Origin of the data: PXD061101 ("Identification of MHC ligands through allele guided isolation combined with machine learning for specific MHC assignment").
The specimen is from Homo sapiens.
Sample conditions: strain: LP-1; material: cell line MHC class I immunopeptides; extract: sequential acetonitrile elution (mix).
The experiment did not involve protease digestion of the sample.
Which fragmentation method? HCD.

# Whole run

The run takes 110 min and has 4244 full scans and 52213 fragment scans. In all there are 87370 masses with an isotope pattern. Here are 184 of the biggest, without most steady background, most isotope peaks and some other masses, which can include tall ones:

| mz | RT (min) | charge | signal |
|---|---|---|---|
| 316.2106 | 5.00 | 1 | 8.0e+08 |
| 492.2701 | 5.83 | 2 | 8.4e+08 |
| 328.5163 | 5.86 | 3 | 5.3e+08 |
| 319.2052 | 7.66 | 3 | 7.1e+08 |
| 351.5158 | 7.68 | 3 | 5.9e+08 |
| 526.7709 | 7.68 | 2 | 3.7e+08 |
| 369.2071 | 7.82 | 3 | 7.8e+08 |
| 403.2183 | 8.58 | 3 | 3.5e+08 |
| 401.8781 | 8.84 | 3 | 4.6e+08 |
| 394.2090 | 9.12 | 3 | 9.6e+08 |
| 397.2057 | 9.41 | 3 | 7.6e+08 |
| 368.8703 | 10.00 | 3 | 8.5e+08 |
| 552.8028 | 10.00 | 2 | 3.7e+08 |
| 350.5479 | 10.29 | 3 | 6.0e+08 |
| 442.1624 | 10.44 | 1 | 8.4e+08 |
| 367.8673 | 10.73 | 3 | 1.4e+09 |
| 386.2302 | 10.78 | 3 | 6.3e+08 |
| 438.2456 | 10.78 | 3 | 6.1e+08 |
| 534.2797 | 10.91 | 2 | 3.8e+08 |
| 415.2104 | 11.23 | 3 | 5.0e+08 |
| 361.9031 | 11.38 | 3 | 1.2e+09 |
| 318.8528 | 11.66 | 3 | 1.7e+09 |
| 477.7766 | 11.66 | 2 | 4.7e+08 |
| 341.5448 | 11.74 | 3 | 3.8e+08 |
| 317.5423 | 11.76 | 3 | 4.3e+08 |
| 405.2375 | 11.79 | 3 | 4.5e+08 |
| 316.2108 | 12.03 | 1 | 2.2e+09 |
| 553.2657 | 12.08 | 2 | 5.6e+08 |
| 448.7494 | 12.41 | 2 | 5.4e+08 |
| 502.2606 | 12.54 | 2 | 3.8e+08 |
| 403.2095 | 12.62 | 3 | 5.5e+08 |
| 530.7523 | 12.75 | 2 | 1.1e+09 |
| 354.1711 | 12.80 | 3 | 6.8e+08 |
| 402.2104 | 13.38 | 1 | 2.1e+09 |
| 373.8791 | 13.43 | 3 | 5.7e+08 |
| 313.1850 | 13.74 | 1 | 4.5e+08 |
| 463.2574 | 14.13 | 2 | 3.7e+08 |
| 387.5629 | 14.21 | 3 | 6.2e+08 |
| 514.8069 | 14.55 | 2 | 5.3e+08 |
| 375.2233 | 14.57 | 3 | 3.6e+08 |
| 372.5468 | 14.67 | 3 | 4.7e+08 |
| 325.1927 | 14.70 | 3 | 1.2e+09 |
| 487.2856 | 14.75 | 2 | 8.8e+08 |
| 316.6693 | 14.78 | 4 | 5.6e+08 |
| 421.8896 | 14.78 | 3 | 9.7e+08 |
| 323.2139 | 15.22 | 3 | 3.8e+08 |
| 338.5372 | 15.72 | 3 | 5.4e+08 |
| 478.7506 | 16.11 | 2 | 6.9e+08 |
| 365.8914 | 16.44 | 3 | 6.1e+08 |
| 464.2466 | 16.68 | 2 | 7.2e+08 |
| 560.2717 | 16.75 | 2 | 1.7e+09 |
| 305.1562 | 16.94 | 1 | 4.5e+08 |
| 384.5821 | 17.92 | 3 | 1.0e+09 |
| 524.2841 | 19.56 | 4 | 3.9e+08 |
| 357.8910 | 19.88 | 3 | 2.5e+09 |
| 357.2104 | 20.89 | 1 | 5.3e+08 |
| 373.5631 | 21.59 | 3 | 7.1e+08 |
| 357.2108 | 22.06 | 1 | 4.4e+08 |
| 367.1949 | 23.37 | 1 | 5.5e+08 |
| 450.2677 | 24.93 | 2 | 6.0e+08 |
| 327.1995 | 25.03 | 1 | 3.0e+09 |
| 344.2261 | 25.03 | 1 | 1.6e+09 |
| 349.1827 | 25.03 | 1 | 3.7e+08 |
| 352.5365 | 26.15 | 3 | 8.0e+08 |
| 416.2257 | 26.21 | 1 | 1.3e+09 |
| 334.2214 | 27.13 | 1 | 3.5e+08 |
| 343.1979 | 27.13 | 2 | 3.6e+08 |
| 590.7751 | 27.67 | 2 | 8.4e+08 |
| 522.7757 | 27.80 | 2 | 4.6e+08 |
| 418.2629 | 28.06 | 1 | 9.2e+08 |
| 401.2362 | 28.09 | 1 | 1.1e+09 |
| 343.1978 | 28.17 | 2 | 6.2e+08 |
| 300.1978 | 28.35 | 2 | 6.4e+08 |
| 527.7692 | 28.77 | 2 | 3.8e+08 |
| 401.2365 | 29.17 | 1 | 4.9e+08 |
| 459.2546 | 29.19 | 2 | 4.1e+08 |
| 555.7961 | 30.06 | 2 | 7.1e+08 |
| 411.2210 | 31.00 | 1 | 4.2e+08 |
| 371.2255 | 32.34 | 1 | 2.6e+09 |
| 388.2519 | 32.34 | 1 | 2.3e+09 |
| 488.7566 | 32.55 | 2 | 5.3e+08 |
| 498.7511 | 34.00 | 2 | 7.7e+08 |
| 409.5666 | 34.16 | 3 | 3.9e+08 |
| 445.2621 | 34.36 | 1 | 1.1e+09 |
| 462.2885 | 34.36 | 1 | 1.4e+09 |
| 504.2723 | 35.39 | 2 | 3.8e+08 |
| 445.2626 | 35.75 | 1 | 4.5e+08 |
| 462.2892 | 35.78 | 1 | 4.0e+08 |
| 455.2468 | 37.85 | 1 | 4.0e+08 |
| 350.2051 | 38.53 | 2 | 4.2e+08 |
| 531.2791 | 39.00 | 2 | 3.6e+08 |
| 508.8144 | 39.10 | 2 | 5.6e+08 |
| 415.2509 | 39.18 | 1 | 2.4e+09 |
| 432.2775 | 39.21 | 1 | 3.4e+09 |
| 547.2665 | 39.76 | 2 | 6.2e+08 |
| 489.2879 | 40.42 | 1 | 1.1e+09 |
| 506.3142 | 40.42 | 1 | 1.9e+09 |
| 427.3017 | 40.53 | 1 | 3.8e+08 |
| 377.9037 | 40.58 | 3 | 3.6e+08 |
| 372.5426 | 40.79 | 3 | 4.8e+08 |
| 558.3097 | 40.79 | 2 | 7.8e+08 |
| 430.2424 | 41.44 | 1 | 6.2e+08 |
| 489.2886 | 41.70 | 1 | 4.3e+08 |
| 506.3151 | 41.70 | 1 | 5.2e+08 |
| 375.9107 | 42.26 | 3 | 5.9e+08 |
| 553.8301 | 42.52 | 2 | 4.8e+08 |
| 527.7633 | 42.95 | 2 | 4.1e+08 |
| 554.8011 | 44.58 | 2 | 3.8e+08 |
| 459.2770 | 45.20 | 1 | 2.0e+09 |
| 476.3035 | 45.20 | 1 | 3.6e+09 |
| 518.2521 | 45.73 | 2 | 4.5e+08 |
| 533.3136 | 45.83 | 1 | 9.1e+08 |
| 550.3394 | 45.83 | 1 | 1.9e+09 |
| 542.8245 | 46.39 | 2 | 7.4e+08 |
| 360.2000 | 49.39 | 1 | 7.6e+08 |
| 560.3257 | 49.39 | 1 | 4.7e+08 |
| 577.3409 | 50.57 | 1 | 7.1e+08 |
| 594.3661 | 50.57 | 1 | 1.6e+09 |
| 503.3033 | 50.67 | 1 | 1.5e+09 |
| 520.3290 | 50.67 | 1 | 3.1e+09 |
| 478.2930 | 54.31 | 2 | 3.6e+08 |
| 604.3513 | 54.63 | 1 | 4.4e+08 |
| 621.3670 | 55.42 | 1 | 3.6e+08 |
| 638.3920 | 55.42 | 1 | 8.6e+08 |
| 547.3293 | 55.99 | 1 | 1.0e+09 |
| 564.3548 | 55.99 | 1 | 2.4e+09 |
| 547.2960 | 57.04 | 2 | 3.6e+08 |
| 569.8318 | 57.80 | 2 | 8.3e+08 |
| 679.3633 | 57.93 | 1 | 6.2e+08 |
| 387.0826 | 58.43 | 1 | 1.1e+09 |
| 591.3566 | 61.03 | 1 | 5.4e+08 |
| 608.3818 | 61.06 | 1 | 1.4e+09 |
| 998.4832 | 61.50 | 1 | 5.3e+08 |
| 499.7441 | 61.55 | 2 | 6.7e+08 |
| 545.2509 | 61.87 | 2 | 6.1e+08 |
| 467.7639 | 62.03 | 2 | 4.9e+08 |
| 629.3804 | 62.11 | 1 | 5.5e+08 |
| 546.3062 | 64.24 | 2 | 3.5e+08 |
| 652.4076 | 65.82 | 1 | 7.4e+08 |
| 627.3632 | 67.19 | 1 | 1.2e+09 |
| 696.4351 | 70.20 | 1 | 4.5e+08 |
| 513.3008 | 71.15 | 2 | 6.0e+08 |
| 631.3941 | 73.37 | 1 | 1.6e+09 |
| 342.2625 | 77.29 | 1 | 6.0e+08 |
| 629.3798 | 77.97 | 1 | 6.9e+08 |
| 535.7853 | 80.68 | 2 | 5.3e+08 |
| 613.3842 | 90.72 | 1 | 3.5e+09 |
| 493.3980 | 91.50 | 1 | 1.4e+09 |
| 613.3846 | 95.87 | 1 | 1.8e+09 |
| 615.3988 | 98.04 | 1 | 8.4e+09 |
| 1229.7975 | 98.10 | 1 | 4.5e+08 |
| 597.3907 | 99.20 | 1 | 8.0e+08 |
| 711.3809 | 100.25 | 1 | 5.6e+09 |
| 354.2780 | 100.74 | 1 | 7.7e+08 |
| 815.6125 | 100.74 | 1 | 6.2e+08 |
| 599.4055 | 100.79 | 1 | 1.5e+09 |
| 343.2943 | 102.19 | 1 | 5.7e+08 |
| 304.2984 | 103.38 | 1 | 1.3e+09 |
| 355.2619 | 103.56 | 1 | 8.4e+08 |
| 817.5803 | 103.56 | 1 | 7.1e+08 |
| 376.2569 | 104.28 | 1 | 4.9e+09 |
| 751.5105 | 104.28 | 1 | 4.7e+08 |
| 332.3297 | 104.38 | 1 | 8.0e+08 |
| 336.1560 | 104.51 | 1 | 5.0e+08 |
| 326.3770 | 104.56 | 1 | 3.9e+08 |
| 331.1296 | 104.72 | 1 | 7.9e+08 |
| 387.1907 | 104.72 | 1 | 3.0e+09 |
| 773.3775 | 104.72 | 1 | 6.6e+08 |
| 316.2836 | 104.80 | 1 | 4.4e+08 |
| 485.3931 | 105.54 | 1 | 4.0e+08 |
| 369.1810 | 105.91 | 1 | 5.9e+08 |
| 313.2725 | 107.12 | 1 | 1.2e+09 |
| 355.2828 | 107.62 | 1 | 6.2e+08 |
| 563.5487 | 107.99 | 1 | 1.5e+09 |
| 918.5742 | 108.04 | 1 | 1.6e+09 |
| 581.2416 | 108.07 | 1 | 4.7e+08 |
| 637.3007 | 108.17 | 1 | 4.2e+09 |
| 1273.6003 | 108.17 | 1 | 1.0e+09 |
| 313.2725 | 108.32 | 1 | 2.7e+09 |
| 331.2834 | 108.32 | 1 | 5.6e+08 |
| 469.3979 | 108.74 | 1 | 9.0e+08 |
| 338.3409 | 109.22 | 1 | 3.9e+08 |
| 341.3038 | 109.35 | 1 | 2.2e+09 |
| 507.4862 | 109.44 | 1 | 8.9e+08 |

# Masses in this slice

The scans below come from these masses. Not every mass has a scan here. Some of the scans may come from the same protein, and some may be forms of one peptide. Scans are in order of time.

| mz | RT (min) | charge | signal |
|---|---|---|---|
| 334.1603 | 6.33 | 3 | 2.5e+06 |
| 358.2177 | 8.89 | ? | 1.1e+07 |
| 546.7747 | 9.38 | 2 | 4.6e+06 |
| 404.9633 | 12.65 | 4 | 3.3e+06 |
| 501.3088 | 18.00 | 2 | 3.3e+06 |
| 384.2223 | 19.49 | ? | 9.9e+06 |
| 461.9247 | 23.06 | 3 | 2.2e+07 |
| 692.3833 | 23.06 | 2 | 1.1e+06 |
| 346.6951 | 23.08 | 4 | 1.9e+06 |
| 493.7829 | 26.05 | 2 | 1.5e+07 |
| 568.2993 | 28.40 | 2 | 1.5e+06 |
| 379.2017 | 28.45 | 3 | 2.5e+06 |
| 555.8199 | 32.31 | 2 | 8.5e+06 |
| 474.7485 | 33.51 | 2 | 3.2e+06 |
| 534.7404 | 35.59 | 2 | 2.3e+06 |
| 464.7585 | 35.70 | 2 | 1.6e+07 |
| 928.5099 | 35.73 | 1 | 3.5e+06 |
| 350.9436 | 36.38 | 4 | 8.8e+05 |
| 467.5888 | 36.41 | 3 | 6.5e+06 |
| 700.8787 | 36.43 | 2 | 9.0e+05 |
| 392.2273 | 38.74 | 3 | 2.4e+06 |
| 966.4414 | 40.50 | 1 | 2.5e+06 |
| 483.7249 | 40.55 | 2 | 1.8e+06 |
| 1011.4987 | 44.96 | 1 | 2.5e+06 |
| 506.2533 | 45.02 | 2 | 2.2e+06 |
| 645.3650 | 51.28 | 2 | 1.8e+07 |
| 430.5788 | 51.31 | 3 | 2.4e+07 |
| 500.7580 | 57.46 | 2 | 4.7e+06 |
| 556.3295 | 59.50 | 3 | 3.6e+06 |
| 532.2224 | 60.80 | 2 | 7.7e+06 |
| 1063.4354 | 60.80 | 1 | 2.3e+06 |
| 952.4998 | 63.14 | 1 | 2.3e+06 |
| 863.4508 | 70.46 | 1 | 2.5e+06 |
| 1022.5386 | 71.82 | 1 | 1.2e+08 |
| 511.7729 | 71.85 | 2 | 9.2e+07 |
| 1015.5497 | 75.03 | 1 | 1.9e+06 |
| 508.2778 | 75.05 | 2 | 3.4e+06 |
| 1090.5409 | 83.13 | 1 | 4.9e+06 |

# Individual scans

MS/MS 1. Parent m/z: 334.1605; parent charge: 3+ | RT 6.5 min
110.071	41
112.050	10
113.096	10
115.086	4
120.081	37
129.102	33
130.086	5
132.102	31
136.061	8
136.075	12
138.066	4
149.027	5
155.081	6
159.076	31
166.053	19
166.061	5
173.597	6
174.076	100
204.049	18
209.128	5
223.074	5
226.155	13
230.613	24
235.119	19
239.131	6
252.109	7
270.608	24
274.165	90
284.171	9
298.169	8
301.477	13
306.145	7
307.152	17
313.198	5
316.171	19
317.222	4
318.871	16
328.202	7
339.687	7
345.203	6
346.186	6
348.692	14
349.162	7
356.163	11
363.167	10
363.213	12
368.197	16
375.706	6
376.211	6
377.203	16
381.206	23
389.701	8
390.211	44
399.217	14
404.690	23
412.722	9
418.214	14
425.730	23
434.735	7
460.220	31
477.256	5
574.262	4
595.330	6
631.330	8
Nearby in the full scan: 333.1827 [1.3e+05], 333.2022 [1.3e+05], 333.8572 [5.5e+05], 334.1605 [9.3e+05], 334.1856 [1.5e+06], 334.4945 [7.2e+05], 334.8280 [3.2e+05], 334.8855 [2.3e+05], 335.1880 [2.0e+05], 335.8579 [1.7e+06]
Fragment matches:
166.053: y1 +M[+15.9949]
223.074: y2 +G
226.155: b2 +KP
363.213: b3 +H
477.256: b4 +N
239.131: b4++
631.330: b6 +PG
316.171: b6++
389.701: b7++ +F
418.214: b8++ +G
159.076: y2-CH4SO
306.145: y3-CH4SO
363.167: y4-CH4SO
460.220: y5-CH4SO
574.262: y6-CH4SO
209.128: b2-NH3
345.203: b3-H2O
346.186: b3-NH3
173.597: b3-NH3++
349.162: PHN internal
110.071: immonium H
120.081: immonium F
Plausible peptides:
1. KPHNPGFGM[+15.9949] | confident

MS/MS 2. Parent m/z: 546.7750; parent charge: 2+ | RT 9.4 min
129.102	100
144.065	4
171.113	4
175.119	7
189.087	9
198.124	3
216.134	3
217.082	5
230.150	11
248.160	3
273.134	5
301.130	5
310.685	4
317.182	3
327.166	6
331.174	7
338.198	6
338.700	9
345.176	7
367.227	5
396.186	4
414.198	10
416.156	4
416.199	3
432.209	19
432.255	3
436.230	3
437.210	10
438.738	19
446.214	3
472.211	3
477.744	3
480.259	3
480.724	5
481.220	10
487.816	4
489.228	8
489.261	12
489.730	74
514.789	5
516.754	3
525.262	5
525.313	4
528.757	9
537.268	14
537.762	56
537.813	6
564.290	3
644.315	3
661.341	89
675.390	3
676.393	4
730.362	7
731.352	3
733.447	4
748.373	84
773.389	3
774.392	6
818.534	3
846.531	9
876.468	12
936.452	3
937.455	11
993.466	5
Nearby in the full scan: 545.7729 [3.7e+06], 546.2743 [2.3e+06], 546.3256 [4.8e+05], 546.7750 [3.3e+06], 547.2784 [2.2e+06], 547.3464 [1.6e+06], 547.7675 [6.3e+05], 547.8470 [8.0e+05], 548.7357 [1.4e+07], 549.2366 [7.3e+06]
Fragment matches:
175.119: y1 +R
436.230: y3 +FN
564.290: y4 +Q
661.341: y5 +P
331.174: y5++
748.373: y6 +S
876.468: y7 +K
438.738: y7++
489.261: y8++ +T
217.082: b2 +DT
345.176: b3 +K
432.209: b4 +S
644.315: y5-NH3
730.362: y6-H2O
731.352: y6-NH3
480.259: y8-H2O++
327.166: b3-H2O
414.198: b4-H2O
189.087: a2
317.182: a3
198.124: KS-H2O internal
216.134: KS internal
230.150: TK internal
Plausible peptides:
1. DTKSPQFNR | confident

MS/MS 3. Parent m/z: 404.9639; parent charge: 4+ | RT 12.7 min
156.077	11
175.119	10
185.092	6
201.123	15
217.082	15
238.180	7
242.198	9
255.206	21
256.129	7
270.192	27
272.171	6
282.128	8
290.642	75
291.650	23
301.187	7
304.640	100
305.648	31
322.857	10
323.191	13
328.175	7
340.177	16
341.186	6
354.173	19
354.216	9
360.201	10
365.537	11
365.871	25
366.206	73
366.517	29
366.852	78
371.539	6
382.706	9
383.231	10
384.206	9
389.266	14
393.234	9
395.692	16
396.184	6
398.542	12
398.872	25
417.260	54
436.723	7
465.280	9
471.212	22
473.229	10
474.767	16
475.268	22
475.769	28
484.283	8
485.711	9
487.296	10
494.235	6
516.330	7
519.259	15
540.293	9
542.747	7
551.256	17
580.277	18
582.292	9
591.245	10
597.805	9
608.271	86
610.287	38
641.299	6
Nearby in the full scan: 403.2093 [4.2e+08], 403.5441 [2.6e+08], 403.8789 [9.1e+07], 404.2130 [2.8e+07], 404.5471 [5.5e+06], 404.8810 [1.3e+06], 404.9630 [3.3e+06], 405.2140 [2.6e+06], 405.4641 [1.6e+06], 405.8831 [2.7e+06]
Fragment matches:
436.723: y7++
494.235: y8++ +D
551.256: y9++ +N
270.192: b2 +RI
417.260: b3 +F
516.330: b4 +V
201.123: y2-NH3
301.187: y3-CH4SO
519.259: y9-CH4SO++
542.747: y9-NH3++
242.198: a2
389.266: a3
Plausible peptides:
1. RIFVNDDRHVM[+15.9949]AK | probable

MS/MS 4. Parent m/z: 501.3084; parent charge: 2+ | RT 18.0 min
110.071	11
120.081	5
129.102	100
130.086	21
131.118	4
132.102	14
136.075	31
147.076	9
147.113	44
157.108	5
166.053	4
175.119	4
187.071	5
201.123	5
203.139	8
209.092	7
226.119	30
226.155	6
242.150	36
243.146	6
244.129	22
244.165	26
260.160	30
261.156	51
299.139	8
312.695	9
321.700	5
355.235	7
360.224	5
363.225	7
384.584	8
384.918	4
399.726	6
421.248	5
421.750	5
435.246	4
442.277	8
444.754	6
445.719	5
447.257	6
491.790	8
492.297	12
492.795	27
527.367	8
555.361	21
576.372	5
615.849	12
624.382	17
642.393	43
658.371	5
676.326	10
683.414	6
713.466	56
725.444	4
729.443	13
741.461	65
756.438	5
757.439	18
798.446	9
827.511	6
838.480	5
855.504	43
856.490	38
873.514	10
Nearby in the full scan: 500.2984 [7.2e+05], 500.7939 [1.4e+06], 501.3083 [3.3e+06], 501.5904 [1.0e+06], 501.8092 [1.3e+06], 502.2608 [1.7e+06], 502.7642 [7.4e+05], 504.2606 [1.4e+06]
Fragment matches:
147.113: y1 +K
261.156: y2 +N
360.224: y3 +V
447.257: y4 +S
442.277: b4
555.361: b5 +I
642.393: b6 +S
321.700: b6++
741.461: b7 +V
855.504: b8 +N
129.102: y1-H2O
130.086: y1-NH3
243.146: y2-H2O
244.129: y2-NH3
624.382: b6-H2O
312.695: b6-H2O++
838.480: b8-NH3
527.367: a5
713.466: a7
827.511: a8
492.795: precursor-NH3++
Plausible peptides:
1. RLATISVNK | confident

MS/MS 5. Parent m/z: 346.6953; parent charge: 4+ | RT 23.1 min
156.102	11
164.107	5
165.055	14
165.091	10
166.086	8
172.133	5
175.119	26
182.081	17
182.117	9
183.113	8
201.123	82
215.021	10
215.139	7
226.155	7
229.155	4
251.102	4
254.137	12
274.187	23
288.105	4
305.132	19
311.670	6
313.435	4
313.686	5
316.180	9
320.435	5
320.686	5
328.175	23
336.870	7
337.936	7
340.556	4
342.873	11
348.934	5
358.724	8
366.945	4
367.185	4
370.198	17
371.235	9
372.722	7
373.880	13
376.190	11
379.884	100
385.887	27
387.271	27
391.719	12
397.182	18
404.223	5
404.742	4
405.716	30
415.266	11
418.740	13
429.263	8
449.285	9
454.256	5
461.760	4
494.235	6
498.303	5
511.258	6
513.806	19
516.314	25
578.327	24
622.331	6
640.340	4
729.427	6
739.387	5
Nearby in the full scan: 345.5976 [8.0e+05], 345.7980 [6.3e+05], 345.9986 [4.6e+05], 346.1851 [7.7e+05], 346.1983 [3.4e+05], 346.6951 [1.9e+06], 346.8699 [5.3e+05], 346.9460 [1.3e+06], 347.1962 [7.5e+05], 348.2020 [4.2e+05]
Fragment matches:
175.119: y1 +R
274.187: y2 +V
387.271: y3 +L
516.314: y4 +E
371.235: y6++ +PK
449.285: y7++ +R
513.806: y8++ +E
342.873: y8+++
578.327: y9++ +E
385.887: y9+++
498.303: y4-H2O
201.123: a2
Plausible peptides:
1. DIEERPKELVR | confident

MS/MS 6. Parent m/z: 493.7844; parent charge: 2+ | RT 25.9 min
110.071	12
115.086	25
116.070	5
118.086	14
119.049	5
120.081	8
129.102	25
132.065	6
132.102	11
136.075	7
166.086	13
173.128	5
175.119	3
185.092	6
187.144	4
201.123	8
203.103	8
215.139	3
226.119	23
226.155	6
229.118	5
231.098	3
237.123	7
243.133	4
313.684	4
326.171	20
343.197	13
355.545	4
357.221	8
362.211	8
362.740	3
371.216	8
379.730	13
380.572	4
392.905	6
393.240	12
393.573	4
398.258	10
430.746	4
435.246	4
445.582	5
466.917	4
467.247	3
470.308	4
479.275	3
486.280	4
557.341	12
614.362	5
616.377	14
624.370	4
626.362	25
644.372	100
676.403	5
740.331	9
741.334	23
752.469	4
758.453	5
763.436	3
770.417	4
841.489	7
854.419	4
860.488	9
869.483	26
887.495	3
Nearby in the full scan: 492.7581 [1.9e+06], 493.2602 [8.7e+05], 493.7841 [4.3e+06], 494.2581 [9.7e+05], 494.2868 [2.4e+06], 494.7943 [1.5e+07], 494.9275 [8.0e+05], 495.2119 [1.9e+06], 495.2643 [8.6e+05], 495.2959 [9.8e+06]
Fragment matches:
118.086: y1 +V
343.197: y3 +PQ
887.495: y8
201.123: b2 +VT
357.221: b3 +R
470.308: b4 +I
557.341: b5 +S
644.372: b6 +S
371.216: b7++ +P
869.483: b8 +Q
435.246: b8++
229.118: y2-NH3
326.171: y3-NH3
626.362: b6-H2O
313.684: b6-H2O++
362.211: b7-H2O++
173.128: a2
616.377: a6
841.489: a8
185.092: SP internal
226.119: PQ internal
Plausible peptides:
1. VTRISSPQV | confident

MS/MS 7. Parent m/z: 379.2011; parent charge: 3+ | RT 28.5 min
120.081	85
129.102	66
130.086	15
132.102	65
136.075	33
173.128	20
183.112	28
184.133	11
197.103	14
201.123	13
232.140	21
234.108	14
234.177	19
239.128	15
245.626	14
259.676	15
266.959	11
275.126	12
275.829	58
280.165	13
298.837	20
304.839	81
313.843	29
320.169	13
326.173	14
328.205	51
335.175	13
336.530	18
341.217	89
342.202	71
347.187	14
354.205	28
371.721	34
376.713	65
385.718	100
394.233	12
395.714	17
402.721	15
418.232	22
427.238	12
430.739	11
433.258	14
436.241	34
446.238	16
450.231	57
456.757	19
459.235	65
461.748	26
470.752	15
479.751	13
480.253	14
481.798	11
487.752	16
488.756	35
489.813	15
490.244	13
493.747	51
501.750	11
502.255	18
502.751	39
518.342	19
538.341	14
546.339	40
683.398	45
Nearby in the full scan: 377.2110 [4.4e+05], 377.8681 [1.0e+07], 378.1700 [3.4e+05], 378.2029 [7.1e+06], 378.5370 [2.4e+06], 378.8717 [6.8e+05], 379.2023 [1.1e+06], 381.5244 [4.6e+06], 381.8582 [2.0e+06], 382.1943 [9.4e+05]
Fragment matches:
132.102: y1 +L
433.258: b3 +LRY
546.339: b4 +I
683.398: b5 +H
342.202: b5++
385.718: b6++ +S
459.235: b7++ +M[+15.9949]
502.751: b8++ +S
201.123: y2-H2O
376.713: b6-H2O++
450.231: b7-H2O++
493.747: b8-H2O++
518.342: a4
136.075: immonium Y
Plausible peptides:
1. LRYIHSM[+15.9949]SL | confident

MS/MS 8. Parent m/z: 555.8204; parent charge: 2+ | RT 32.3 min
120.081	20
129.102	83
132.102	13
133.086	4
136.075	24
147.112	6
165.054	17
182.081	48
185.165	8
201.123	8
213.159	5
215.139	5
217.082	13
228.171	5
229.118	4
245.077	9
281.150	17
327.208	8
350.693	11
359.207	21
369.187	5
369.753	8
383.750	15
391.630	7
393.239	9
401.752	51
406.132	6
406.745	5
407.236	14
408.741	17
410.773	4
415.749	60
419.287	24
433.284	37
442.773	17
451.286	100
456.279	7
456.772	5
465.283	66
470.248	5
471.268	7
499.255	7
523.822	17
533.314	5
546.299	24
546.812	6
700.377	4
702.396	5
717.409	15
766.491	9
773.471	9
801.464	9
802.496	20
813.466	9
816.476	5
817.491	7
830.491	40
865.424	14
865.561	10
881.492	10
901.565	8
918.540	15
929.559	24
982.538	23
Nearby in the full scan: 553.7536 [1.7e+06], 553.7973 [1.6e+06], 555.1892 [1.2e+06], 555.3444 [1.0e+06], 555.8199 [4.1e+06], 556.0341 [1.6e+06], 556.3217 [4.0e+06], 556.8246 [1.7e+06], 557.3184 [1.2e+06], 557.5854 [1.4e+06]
Fragment matches:
182.081: y1 +Y
281.150: y2 +V
881.492: y7
982.538: y8 +T
717.409: b6
359.207: b6++
830.491: b7 +L
415.749: b7++
929.559: b8 +V
465.283: b8++
817.491: y7-CH4SO
918.540: y8-CH4SO
700.377: b6-NH3
350.693: b6-NH3++
766.491: b7-CH4SO
813.466: b7-NH3
406.745: b7-H2O++
407.236: b7-NH3++
865.561: b8-CH4SO
456.279: b8-H2O++
456.772: b8-NH3++
802.496: a7
901.565: a8
523.822: precursor-CH4SO++
546.812: precursor-H2O++
136.075: immonium Y
Plausible peptides:
1. KTLRAM[+15.9949]LVY | confident

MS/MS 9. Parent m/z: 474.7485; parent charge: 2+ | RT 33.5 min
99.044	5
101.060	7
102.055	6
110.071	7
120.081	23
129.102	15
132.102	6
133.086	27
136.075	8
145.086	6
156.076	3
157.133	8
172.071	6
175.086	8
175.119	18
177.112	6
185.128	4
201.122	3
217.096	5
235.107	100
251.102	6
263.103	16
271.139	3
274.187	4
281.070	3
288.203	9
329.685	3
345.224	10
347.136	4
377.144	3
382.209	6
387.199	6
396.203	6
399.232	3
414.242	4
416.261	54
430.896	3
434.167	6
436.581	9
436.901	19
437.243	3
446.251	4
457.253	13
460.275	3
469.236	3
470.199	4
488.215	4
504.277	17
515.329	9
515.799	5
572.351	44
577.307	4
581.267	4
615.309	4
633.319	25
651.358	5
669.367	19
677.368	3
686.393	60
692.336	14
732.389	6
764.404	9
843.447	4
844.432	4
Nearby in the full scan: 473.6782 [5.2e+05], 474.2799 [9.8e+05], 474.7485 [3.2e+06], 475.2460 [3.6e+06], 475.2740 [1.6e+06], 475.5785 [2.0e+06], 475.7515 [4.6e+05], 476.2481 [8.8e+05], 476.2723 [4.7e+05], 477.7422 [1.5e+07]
Fragment matches:
175.119: y1 +R
274.187: y2 +V
345.224: y3 +A
416.261: y4 +A
515.329: y5 +V
572.351: y6 +G
686.393: y7 +N
263.103: b2 +DF
377.144: b3 +N
434.167: b4 +G
399.232: y4-NH3
669.367: y7-NH3
235.107: a2
172.071: NG internal
271.139: NGV internal
120.081: immonium F
Plausible peptides:
1. DFNGVAAVR | confident

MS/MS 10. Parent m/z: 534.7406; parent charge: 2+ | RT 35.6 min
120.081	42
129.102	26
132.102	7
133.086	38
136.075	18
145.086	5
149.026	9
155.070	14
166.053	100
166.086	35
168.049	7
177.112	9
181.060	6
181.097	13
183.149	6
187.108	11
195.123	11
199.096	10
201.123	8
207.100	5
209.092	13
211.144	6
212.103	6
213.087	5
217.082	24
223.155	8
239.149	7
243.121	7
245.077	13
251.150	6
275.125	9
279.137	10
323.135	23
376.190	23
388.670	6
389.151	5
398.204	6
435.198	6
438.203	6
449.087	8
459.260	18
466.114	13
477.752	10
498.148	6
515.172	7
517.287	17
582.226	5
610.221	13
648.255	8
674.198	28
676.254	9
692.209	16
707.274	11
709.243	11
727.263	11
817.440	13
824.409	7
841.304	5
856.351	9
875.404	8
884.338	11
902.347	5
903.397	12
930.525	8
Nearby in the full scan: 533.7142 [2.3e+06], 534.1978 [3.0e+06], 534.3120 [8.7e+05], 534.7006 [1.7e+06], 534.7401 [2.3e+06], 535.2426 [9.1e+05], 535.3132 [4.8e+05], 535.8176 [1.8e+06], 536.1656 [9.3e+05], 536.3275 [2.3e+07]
Fragment matches:
166.086: y1 +F
459.260: y4 +PPV
824.409: y7 +NNH
245.077: b2 +DE
610.221: b5 +NNH
707.274: b6 +P
903.397: b8 +PV
217.082: a2
582.226: a5
875.404: a8
120.081: immonium F
Plausible peptides:
1. DENNHPPVF | probable

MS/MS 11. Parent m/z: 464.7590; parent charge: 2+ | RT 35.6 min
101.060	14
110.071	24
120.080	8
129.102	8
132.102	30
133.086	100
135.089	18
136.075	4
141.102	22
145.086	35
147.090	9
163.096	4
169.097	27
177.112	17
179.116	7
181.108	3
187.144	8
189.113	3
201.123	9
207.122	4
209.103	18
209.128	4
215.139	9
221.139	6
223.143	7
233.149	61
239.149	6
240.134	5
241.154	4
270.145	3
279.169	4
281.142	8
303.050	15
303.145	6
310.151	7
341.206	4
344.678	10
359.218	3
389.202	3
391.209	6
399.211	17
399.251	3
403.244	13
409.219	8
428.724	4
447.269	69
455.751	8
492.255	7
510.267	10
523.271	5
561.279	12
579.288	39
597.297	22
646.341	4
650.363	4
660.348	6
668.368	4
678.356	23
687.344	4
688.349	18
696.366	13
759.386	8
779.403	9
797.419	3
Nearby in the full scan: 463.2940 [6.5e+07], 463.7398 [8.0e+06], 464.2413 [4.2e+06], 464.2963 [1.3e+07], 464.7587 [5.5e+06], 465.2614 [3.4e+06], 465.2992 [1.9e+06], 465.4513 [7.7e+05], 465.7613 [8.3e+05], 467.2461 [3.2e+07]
Fragment matches:
132.102: y1 +L
233.149: y2 +T
209.103: b2 +HA
310.151: b3 +T
409.219: b4 +V
510.267: b5 +T
597.297: b6 +S
696.366: b7 +V
797.419: b8 +T
399.211: b8++
215.139: y2-H2O
391.209: b4-H2O
492.255: b5-H2O
579.288: b6-H2O
678.356: b7-H2O
779.403: b8-H2O
181.108: a2
668.368: a7
455.751: precursor-H2O++
389.202: TVTS internal
110.071: immonium H
Plausible peptides:
1. HATVTSVTL | confident

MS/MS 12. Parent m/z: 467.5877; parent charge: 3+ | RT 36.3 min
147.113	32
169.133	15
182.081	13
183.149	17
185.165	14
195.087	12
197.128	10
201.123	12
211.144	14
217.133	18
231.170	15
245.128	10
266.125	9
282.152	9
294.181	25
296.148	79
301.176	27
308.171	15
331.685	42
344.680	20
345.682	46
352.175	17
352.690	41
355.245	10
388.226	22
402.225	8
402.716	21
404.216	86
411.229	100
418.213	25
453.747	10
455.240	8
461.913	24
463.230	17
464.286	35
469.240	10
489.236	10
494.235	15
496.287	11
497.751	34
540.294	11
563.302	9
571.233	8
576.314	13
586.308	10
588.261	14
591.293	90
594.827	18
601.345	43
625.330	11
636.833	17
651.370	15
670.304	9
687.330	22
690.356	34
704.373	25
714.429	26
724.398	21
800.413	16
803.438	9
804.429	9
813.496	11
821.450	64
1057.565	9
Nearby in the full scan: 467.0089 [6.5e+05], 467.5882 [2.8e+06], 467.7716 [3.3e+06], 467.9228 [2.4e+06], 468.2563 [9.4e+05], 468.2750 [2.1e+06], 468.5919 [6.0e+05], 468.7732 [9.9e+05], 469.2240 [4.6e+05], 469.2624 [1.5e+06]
Fragment matches:
147.113: y1 +K
294.181: y2 +F
464.286: y4 +GI
601.345: y5 +H
301.176: y5++
714.429: y6 +I
813.496: y7 +V
1057.565: y9 +DE
586.308: y10++ +N
636.833: y11++ +T
588.261: b5
687.330: b6 +V
800.413: b7 +I
469.240: b8++ +H
497.751: b9++ +G
571.233: b5-NH3
670.304: b6-NH3
489.236: b9-NH3++
461.913: precursor-NH3+++
308.171: IHG internal
455.240: HGIF internal
Plausible peptides:
1. KTNDEVIHGIFK | confident

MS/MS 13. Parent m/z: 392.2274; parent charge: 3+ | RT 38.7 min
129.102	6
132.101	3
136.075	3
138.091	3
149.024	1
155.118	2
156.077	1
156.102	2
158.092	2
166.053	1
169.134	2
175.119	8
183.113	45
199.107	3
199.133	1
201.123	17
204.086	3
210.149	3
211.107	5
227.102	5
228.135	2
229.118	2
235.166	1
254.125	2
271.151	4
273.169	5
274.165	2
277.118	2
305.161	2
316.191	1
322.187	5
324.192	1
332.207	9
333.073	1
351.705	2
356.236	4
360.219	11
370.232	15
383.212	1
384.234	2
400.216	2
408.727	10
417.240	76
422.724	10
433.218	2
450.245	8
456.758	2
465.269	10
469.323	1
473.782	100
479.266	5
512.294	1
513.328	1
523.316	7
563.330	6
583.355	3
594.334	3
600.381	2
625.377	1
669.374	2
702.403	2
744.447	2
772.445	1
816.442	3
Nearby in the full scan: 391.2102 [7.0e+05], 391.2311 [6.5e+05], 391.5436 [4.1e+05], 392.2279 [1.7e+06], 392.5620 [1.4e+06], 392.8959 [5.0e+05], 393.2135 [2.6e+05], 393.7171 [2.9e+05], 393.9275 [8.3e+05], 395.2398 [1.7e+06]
Fragment matches:
175.119: y1 +R
322.187: y2 +F
450.245: y3 +Q
563.330: y4 +I
360.219: y5++ +R
417.240: y6++ +N
473.782: y7++ +L
316.191: y7+++
523.316: y8++ +V
229.118: b2 +EV
158.092: y1-NH3
305.161: y2-NH3
433.218: y3-NH3
702.403: y5-NH3
351.705: y5-NH3++
816.442: y6-NH3
408.727: y6-NH3++
465.269: y7-NH3++
211.107: b2-H2O
324.192: b3-H2O
594.334: b5-H2O
201.123: a2
228.135: LN internal
271.151: NR internal
384.234: LNR internal
512.294: NRIQ internal
Plausible peptides:
1. EVLNRIQFR | confident

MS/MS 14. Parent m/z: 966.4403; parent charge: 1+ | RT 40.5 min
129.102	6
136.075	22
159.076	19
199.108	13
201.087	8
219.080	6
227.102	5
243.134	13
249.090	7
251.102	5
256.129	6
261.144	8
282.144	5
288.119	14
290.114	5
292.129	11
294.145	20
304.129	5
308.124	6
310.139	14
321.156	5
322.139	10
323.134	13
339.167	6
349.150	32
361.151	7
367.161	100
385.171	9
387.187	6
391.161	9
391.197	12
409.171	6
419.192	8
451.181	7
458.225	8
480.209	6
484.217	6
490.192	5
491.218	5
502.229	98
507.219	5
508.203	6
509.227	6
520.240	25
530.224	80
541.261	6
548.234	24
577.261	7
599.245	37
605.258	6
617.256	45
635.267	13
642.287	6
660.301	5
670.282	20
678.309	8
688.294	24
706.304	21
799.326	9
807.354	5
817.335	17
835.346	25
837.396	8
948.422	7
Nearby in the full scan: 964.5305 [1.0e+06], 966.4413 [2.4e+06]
Fragment matches:
261.144: y2 +EL
837.396: y8
227.102: b2 +EP
385.171: b4 +TG
548.234: b5 +Y
635.267: b6 +S
706.304: b7 +A
835.346: b8 +E
243.134: y2-H2O
367.161: b4-H2O
530.224: b5-H2O
617.256: b6-H2O
688.294: b7-H2O
817.335: b8-H2O
199.108: a2
520.240: a5
678.309: a7
807.354: a8
948.422: precursor-H2O
159.076: TG internal
201.087: AE internal
251.102: YS internal
256.129: PTG internal
288.119: SAE internal
290.114: GYS-H2O internal
304.129: TGY-H2O internal
308.124: GYS internal
322.139: TGY internal
409.171: TGYS internal
419.192: PTGY internal
451.181: YSAE internal
577.261: PTGYSA internal
136.075: immonium Y
Plausible peptides:
1. EPTGYSAEL | confident

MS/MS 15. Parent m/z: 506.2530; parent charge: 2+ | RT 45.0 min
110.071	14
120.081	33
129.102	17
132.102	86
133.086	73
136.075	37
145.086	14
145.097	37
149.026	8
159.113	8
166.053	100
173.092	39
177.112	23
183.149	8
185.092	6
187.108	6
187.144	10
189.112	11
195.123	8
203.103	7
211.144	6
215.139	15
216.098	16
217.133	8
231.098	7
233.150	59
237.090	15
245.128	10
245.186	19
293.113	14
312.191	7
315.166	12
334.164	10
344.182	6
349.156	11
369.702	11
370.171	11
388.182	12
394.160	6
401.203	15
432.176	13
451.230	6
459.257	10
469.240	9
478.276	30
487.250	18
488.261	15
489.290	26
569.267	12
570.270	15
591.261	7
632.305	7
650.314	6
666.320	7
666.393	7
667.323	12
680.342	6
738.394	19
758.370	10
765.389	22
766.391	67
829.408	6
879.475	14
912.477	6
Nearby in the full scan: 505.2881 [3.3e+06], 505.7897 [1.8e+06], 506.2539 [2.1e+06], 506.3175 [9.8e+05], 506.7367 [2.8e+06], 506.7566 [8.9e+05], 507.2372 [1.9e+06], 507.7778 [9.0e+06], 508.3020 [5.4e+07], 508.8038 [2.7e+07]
Fragment matches:
132.102: y1 +L
233.150: y2 +T
173.092: b2 +TA
388.182: b4 +SQ
487.250: b5 +V
650.314: b6 +Y
215.139: y2-H2O
344.182: y3-H2O
370.171: b4-H2O
469.240: b5-H2O
632.305: b6-H2O
145.097: a2
459.257: a5
315.166: SQV internal
394.160: YET internal
136.075: immonium Y
Plausible peptides:
1. TASQVYETL | confident

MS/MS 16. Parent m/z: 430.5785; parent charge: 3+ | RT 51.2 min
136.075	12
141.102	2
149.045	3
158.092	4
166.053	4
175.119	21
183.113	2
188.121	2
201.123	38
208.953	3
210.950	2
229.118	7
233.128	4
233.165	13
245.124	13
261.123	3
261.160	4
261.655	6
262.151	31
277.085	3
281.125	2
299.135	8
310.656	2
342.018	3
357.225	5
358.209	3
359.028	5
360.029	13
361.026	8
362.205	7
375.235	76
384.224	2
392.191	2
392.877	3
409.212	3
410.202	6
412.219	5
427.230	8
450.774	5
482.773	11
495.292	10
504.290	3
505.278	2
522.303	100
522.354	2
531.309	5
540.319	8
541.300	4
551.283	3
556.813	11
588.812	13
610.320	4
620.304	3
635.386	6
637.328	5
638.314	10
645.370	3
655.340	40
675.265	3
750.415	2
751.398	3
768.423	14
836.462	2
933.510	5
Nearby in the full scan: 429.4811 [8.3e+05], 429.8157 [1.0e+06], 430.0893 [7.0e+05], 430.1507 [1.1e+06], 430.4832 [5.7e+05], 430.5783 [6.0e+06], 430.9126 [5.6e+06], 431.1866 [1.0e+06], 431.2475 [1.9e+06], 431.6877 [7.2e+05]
Fragment matches:
175.119: y1 +R
262.151: y2 +S
375.235: y3 +I
188.121: y3++
522.303: y4 +F
261.655: y4++
635.386: y5 +I
836.462: y7 +SN
933.510: y8 +P
531.309: y9++ +K
229.118: b2 +DI
541.300: b5 +KPS
655.340: b6 +N
768.423: b7 +I
158.092: y1-NH3
245.124: y2-NH3
357.225: y3-H2O
358.209: y3-NH3
504.290: y4-H2O
505.278: y4-NH3
637.328: b6-H2O
638.314: b6-NH3
750.415: b7-H2O
751.398: b7-NH3
201.123: a2
233.165: IF-CO internal
261.160: IF internal
281.125: PSN-H2O internal
299.135: PSN internal
412.219: PSNI internal
427.230: KPSN internal
Plausible peptides:
1. DIKPSNIFISR | confident

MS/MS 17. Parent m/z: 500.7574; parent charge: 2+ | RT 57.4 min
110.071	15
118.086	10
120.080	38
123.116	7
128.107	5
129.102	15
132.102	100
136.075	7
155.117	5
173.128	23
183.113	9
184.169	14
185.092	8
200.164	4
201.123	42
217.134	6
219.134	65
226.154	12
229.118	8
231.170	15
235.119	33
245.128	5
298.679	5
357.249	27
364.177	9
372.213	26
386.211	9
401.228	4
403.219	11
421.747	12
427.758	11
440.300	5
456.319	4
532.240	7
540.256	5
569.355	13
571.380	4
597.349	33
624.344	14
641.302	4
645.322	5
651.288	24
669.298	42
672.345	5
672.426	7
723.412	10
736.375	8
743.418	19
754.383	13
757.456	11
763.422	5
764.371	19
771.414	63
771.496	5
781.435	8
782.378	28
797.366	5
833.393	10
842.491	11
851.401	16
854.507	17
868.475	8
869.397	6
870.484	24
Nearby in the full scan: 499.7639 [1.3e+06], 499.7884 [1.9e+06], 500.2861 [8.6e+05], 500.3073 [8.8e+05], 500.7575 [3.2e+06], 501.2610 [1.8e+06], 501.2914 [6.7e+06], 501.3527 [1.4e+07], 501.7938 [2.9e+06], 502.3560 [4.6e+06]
Fragment matches:
132.102: y1 +L
219.134: y2 +S
235.119: b2 +HP
540.256: b5 +FTG
669.298: b6 +E
782.378: b7 +L
201.123: y2-H2O
364.177: b3-H2O
651.288: b6-H2O
764.371: b7-H2O
851.401: b8-H2O
641.302: a6
754.383: a7
217.134: PF-CO internal
245.128: PF internal
532.240: PFTGE internal
645.322: PFTGEL internal
110.071: immonium H
120.080: immonium F
Plausible peptides:
1. HPFTGELSL | confident

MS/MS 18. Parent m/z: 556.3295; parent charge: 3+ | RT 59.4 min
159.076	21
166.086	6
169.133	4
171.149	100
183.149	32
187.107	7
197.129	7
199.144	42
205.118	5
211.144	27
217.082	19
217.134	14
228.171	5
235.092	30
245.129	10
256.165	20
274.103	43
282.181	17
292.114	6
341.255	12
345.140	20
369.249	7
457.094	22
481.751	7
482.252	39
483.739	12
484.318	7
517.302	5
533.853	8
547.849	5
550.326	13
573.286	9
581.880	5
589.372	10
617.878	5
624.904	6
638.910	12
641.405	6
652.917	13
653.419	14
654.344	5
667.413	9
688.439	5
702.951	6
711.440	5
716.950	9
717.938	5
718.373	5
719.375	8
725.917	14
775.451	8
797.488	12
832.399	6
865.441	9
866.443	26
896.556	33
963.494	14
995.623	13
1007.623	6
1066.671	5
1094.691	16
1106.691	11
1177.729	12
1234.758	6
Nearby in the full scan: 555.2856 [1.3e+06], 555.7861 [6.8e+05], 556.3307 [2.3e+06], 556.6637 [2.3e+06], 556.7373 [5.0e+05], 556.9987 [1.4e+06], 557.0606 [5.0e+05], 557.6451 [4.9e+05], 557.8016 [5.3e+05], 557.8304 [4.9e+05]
Fragment matches:
235.092: y2 +TD
292.114: y3 +G
573.286: y6 +PLA
199.144: b2 +VV
256.165: b3 +G
369.249: b4 +I
711.440: b7 +KVD
896.556: b9 +KG
995.623: b10 +V
1094.691: b11 +V
547.849: b11++
652.917: b13++ +PL
688.439: b14++ +A
716.950: b15++ +G
217.082: y2-H2O
274.103: y3-H2O
345.140: y4-H2O
654.344: y7-H2O
725.917: y15-H2O++
775.451: y16-H2O++
171.149: a2
228.171: a3
341.255: a4
550.326: precursor-H2O+++
159.076: GT internal
169.133: VP-CO internal
183.149: PL-CO internal
197.129: VP internal
211.144: PL internal
282.181: PLA internal
653.419: b13++ iso1
Plausible peptides:
1. VVGIKVDKGVVPLAGTD | confident

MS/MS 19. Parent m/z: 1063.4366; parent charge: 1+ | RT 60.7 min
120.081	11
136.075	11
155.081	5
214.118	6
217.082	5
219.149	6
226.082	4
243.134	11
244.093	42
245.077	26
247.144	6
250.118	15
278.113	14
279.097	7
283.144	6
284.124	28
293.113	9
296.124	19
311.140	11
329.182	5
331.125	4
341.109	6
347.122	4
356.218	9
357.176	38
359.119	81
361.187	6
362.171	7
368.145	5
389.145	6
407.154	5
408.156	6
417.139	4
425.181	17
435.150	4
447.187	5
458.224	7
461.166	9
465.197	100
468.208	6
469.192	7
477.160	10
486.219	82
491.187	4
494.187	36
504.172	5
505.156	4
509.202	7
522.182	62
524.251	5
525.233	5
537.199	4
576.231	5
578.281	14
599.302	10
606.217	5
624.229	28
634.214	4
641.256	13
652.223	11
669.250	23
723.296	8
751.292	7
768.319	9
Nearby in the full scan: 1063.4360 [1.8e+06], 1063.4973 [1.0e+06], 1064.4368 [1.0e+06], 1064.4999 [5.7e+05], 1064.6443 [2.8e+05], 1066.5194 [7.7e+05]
Fragment matches:
296.124: y2 +NY
245.077: b2 +DE
359.119: b3 +N
522.182: b4 +Y
669.250: b5 +F
768.319: b6 +V
278.113: y2-H2O
524.251: y4-H2O
525.233: y4-NH3
504.172: b4-H2O
505.156: b4-NH3
652.223: b5-NH3
751.292: b6-NH3
217.082: a2
331.125: a3
494.187: a4
641.256: a5
361.187: FVN internal
389.145: ENY-H2O internal
407.154: ENY internal
425.181: NYF internal
120.081: immonium F
136.075: immonium Y
Plausible peptides:
1. DENYFVNY | confident

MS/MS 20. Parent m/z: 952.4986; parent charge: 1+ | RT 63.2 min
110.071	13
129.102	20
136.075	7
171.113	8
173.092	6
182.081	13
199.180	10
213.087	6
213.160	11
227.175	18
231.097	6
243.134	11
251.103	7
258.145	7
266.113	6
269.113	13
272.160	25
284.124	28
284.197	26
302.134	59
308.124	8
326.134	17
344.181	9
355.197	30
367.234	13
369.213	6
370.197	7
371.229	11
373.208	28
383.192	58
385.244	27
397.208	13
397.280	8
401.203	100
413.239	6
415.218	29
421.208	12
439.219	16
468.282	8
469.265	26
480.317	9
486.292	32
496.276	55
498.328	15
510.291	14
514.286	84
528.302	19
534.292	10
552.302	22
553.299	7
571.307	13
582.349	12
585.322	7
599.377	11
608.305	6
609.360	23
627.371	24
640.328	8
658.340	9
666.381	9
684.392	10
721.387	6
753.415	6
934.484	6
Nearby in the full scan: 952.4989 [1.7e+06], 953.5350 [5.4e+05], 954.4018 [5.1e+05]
Fragment matches:
182.081: y1 +Y
269.113: y2 +S
326.134: y3 +G
439.219: y4 +L
552.302: y5 +L
231.097: b2 +ET
302.134: b3 +A
401.203: b4 +V
514.286: b5 +L
627.371: b6 +L
684.392: b7 +G
251.103: y2-H2O
308.124: y3-H2O
421.208: y4-H2O
534.292: y5-H2O
383.192: b4-H2O
496.276: b5-H2O
609.360: b6-H2O
666.381: b7-H2O
753.415: b8-H2O
373.208: a4
486.292: a5
599.377: a6
934.484: precursor-H2O
171.113: AV internal
173.092: TA internal
199.180: LL-CO internal
213.160: VL internal
227.175: LL internal
258.145: LGS internal
272.160: TAV internal
284.197: AVL internal
371.229: LLGS internal
385.244: TAVL internal
397.280: AVLL internal
136.075: immonium Y
Plausible peptides:
1. ETAVLLGSY | confident

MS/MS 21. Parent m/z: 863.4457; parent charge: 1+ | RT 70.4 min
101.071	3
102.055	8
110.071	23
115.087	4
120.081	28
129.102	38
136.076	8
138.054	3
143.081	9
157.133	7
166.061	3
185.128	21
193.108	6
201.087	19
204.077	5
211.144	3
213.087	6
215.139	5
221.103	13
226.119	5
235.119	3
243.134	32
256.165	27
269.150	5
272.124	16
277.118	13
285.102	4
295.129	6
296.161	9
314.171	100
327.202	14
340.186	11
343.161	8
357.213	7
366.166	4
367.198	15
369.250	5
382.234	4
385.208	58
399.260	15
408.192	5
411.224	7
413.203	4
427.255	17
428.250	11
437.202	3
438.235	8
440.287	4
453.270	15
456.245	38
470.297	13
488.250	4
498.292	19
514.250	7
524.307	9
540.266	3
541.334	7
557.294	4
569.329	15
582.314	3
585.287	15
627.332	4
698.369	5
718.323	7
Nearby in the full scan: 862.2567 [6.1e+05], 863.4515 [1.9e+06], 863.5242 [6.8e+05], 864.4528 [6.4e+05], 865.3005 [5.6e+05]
Fragment matches:
295.129: y2 +EF
366.166: y3 +A
437.202: y4 +A
243.134: b2 +LE
314.171: b3 +A
427.255: b4 +L
498.292: b5 +A
569.329: b6 +A
698.369: b7 +E
277.118: y2-H2O
215.139: a2
399.260: a4
470.297: a5
541.334: a6
256.165: ALA internal
272.124: AAE internal
327.202: ALAA internal
385.208: EALA internal
102.055: immonium E
120.081: immonium F
Plausible peptides:
1. LEALAAEF | likely
2. LAAELAEF | unlikely
Another sequence also explains some of the peaks.

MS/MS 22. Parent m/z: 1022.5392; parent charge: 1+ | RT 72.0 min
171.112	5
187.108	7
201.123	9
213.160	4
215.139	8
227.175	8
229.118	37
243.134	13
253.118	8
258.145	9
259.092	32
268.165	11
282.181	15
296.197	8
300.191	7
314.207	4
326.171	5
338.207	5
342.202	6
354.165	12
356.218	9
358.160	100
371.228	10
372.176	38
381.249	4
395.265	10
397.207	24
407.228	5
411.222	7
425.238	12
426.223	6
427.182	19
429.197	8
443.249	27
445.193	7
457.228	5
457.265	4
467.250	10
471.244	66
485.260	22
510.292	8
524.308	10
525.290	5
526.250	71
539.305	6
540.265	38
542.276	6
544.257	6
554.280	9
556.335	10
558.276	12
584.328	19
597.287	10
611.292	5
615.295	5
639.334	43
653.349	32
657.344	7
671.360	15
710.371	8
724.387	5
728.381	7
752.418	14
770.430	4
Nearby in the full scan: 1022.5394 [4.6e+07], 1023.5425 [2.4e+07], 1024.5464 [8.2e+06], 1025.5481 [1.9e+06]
Fragment matches:
253.118: y2 +AY
229.118: b2 +VE
358.160: b3 +E
471.244: b4 +I
584.328: b5 +L
671.360: b6 +S
770.430: b7 +V
653.349: b6-H2O
752.418: b7-H2O
201.123: a2
443.249: a4
556.335: a5
258.145: SVA internal
282.181: LSV-H2O internal
296.197: ILS-H2O internal
300.191: LSV internal
314.207: ILS internal
338.207: EIL-H2O internal
354.165: EEI-H2O internal
356.218: EIL internal
371.228: LSVA internal
372.176: EEI internal
485.260: EEIL internal
Plausible peptides:
1. VEEILSVAY | confident

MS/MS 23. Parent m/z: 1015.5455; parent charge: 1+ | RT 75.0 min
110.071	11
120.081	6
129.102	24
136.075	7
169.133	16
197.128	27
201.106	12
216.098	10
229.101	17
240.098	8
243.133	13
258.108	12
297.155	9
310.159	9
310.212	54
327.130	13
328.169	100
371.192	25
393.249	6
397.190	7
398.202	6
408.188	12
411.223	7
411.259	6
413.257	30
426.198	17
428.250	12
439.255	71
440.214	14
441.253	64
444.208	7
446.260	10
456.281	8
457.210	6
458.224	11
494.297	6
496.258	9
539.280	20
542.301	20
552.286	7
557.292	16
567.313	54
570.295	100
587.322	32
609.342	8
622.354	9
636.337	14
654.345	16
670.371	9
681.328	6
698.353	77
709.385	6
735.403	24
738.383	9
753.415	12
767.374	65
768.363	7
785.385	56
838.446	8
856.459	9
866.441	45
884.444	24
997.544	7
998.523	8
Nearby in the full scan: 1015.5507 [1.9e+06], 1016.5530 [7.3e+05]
Fragment matches:
446.260: y4
229.101: b2 +MP
328.169: b3 +V
441.253: b4 +L
570.295: b5 +E
698.353: b6 +Q
785.385: b7 +S
428.250: y4-H2O
557.292: y5-H2O
670.371: y6-H2O
552.286: b5-H2O
681.328: b6-NH3
767.374: b7-H2O
768.363: b7-NH3
866.441: b8-H2O
201.106: a2
413.257: a4
542.301: a5
997.544: precursor-H2O
998.523: precursor-NH3
169.133: PV-CO internal
197.128: PV internal
216.098: QS internal
240.098: EQ-H2O internal
243.133: LE internal
258.108: EQ internal
310.212: PVL internal
371.192: LEQ internal
439.255: PVLE internal
444.208: EQSV internal
458.224: LEQS internal
567.313: PVLEQ internal
654.345: PVLEQS internal
Plausible peptides:
1. MPVLEQSVL | confident

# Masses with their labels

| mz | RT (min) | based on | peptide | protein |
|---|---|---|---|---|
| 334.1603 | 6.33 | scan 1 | KPHNPGFGM[+15.9949] | ILF3 |
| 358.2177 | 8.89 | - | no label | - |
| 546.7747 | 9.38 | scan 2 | DTKSPQFNR | PDS5A (or a close relative) |
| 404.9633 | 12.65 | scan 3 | RIFVNDDRHVM[+15.9949]AK | ILF3 |
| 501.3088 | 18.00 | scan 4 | RLATISVNK | PCYOX1L |
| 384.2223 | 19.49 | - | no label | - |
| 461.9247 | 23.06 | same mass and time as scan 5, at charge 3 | DIEERPKELVR | NOP16 |
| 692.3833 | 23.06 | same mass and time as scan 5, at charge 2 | DIEERPKELVR | NOP16 |
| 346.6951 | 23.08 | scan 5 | DIEERPKELVR | NOP16 |
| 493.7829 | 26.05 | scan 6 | VTRISSPQV | WEE1 |
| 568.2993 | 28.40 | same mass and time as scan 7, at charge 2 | LRYIHSM[+15.9949]SL | WEE1 |
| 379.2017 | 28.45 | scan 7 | LRYIHSM[+15.9949]SL | WEE1 |
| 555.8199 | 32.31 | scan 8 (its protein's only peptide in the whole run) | KTLRAM[+15.9949]LVY | MAP3K1 (rests on one peptide) |
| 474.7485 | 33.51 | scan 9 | DFNGVAAVR | PUSL1 |
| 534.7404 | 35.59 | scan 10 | DENNHPPVF | PCDH15 |
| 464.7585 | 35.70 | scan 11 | HATVTSVTL | PCYOX1L |
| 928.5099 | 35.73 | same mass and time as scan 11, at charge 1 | HATVTSVTL | PCYOX1L |
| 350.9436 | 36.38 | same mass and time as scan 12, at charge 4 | KTNDEVIHGIFK | TNPO3 |
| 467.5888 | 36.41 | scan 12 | KTNDEVIHGIFK | TNPO3 |
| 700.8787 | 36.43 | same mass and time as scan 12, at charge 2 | KTNDEVIHGIFK | TNPO3 |
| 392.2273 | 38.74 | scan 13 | EVLNRIQFR | XPO6 |
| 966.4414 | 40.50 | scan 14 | EPTGYSAEL | EZR |
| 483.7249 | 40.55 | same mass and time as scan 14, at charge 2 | EPTGYSAEL | EZR |
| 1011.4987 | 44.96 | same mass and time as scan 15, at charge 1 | TASQVYETL | TBCD |
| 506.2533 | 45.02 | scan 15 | TASQVYETL | TBCD |
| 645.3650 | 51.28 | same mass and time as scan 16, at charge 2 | DIKPSNIFISR | WEE1 |
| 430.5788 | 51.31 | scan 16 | DIKPSNIFISR | WEE1 |
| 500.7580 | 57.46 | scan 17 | HPFTGELSL | PCDH15 |
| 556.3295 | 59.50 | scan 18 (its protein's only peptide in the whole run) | VVGIKVDKGVVPLAGTD | ALDOC (rests on one peptide) |
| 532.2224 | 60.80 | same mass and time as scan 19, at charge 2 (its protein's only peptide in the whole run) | DENYFVNY | KBTBD4 (rests on one peptide) |
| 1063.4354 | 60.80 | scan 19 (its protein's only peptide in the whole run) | DENYFVNY | KBTBD4 (rests on one peptide) |
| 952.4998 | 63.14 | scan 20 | ETAVLLGSY | EZR |
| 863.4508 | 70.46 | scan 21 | LEALAAEF (uncertain) | SUN2, if the peptide is right |
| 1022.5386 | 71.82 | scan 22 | VEEILSVAY | DDX21 |
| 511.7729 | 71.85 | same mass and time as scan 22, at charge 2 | VEEILSVAY | DDX21 |
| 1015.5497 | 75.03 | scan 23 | MPVLEQSVL | KDM5A (or a close relative) |
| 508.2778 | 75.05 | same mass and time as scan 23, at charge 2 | MPVLEQSVL | KDM5A (or a close relative) |
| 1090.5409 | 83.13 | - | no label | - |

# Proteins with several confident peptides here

- Scans 1 and 3: 2 peptides of Interleukin enhancer-binding factor 3 (ILF3, Q12906). These scans cover residues 5-17 and 617-625 of its 894 residues.
- Scans 4 and 11: 2 peptides of Prenylcysteine oxidase 1-like (PCYOX1L, Q8NBM8). These scans cover residues 66-74 and 263-271 of its 494 residues.
- Scans 6, 7 and 16: 3 peptides of Wee1-like protein kinase (WEE1, P30291). These scans cover residues 414-422, 426-436 and 467-475 of its 646 residues.
- Scans 10 and 17: 2 peptides of Protocadherin-15 (PCDH15, Q96QU1). These scans cover residues 868-876 and 1136-1144 of its 1955 residues.
- Scans 14 and 20: 2 peptides of Ezrin (EZR, P15311). These scans cover residues 120-128 and 495-503 of its 586 residues.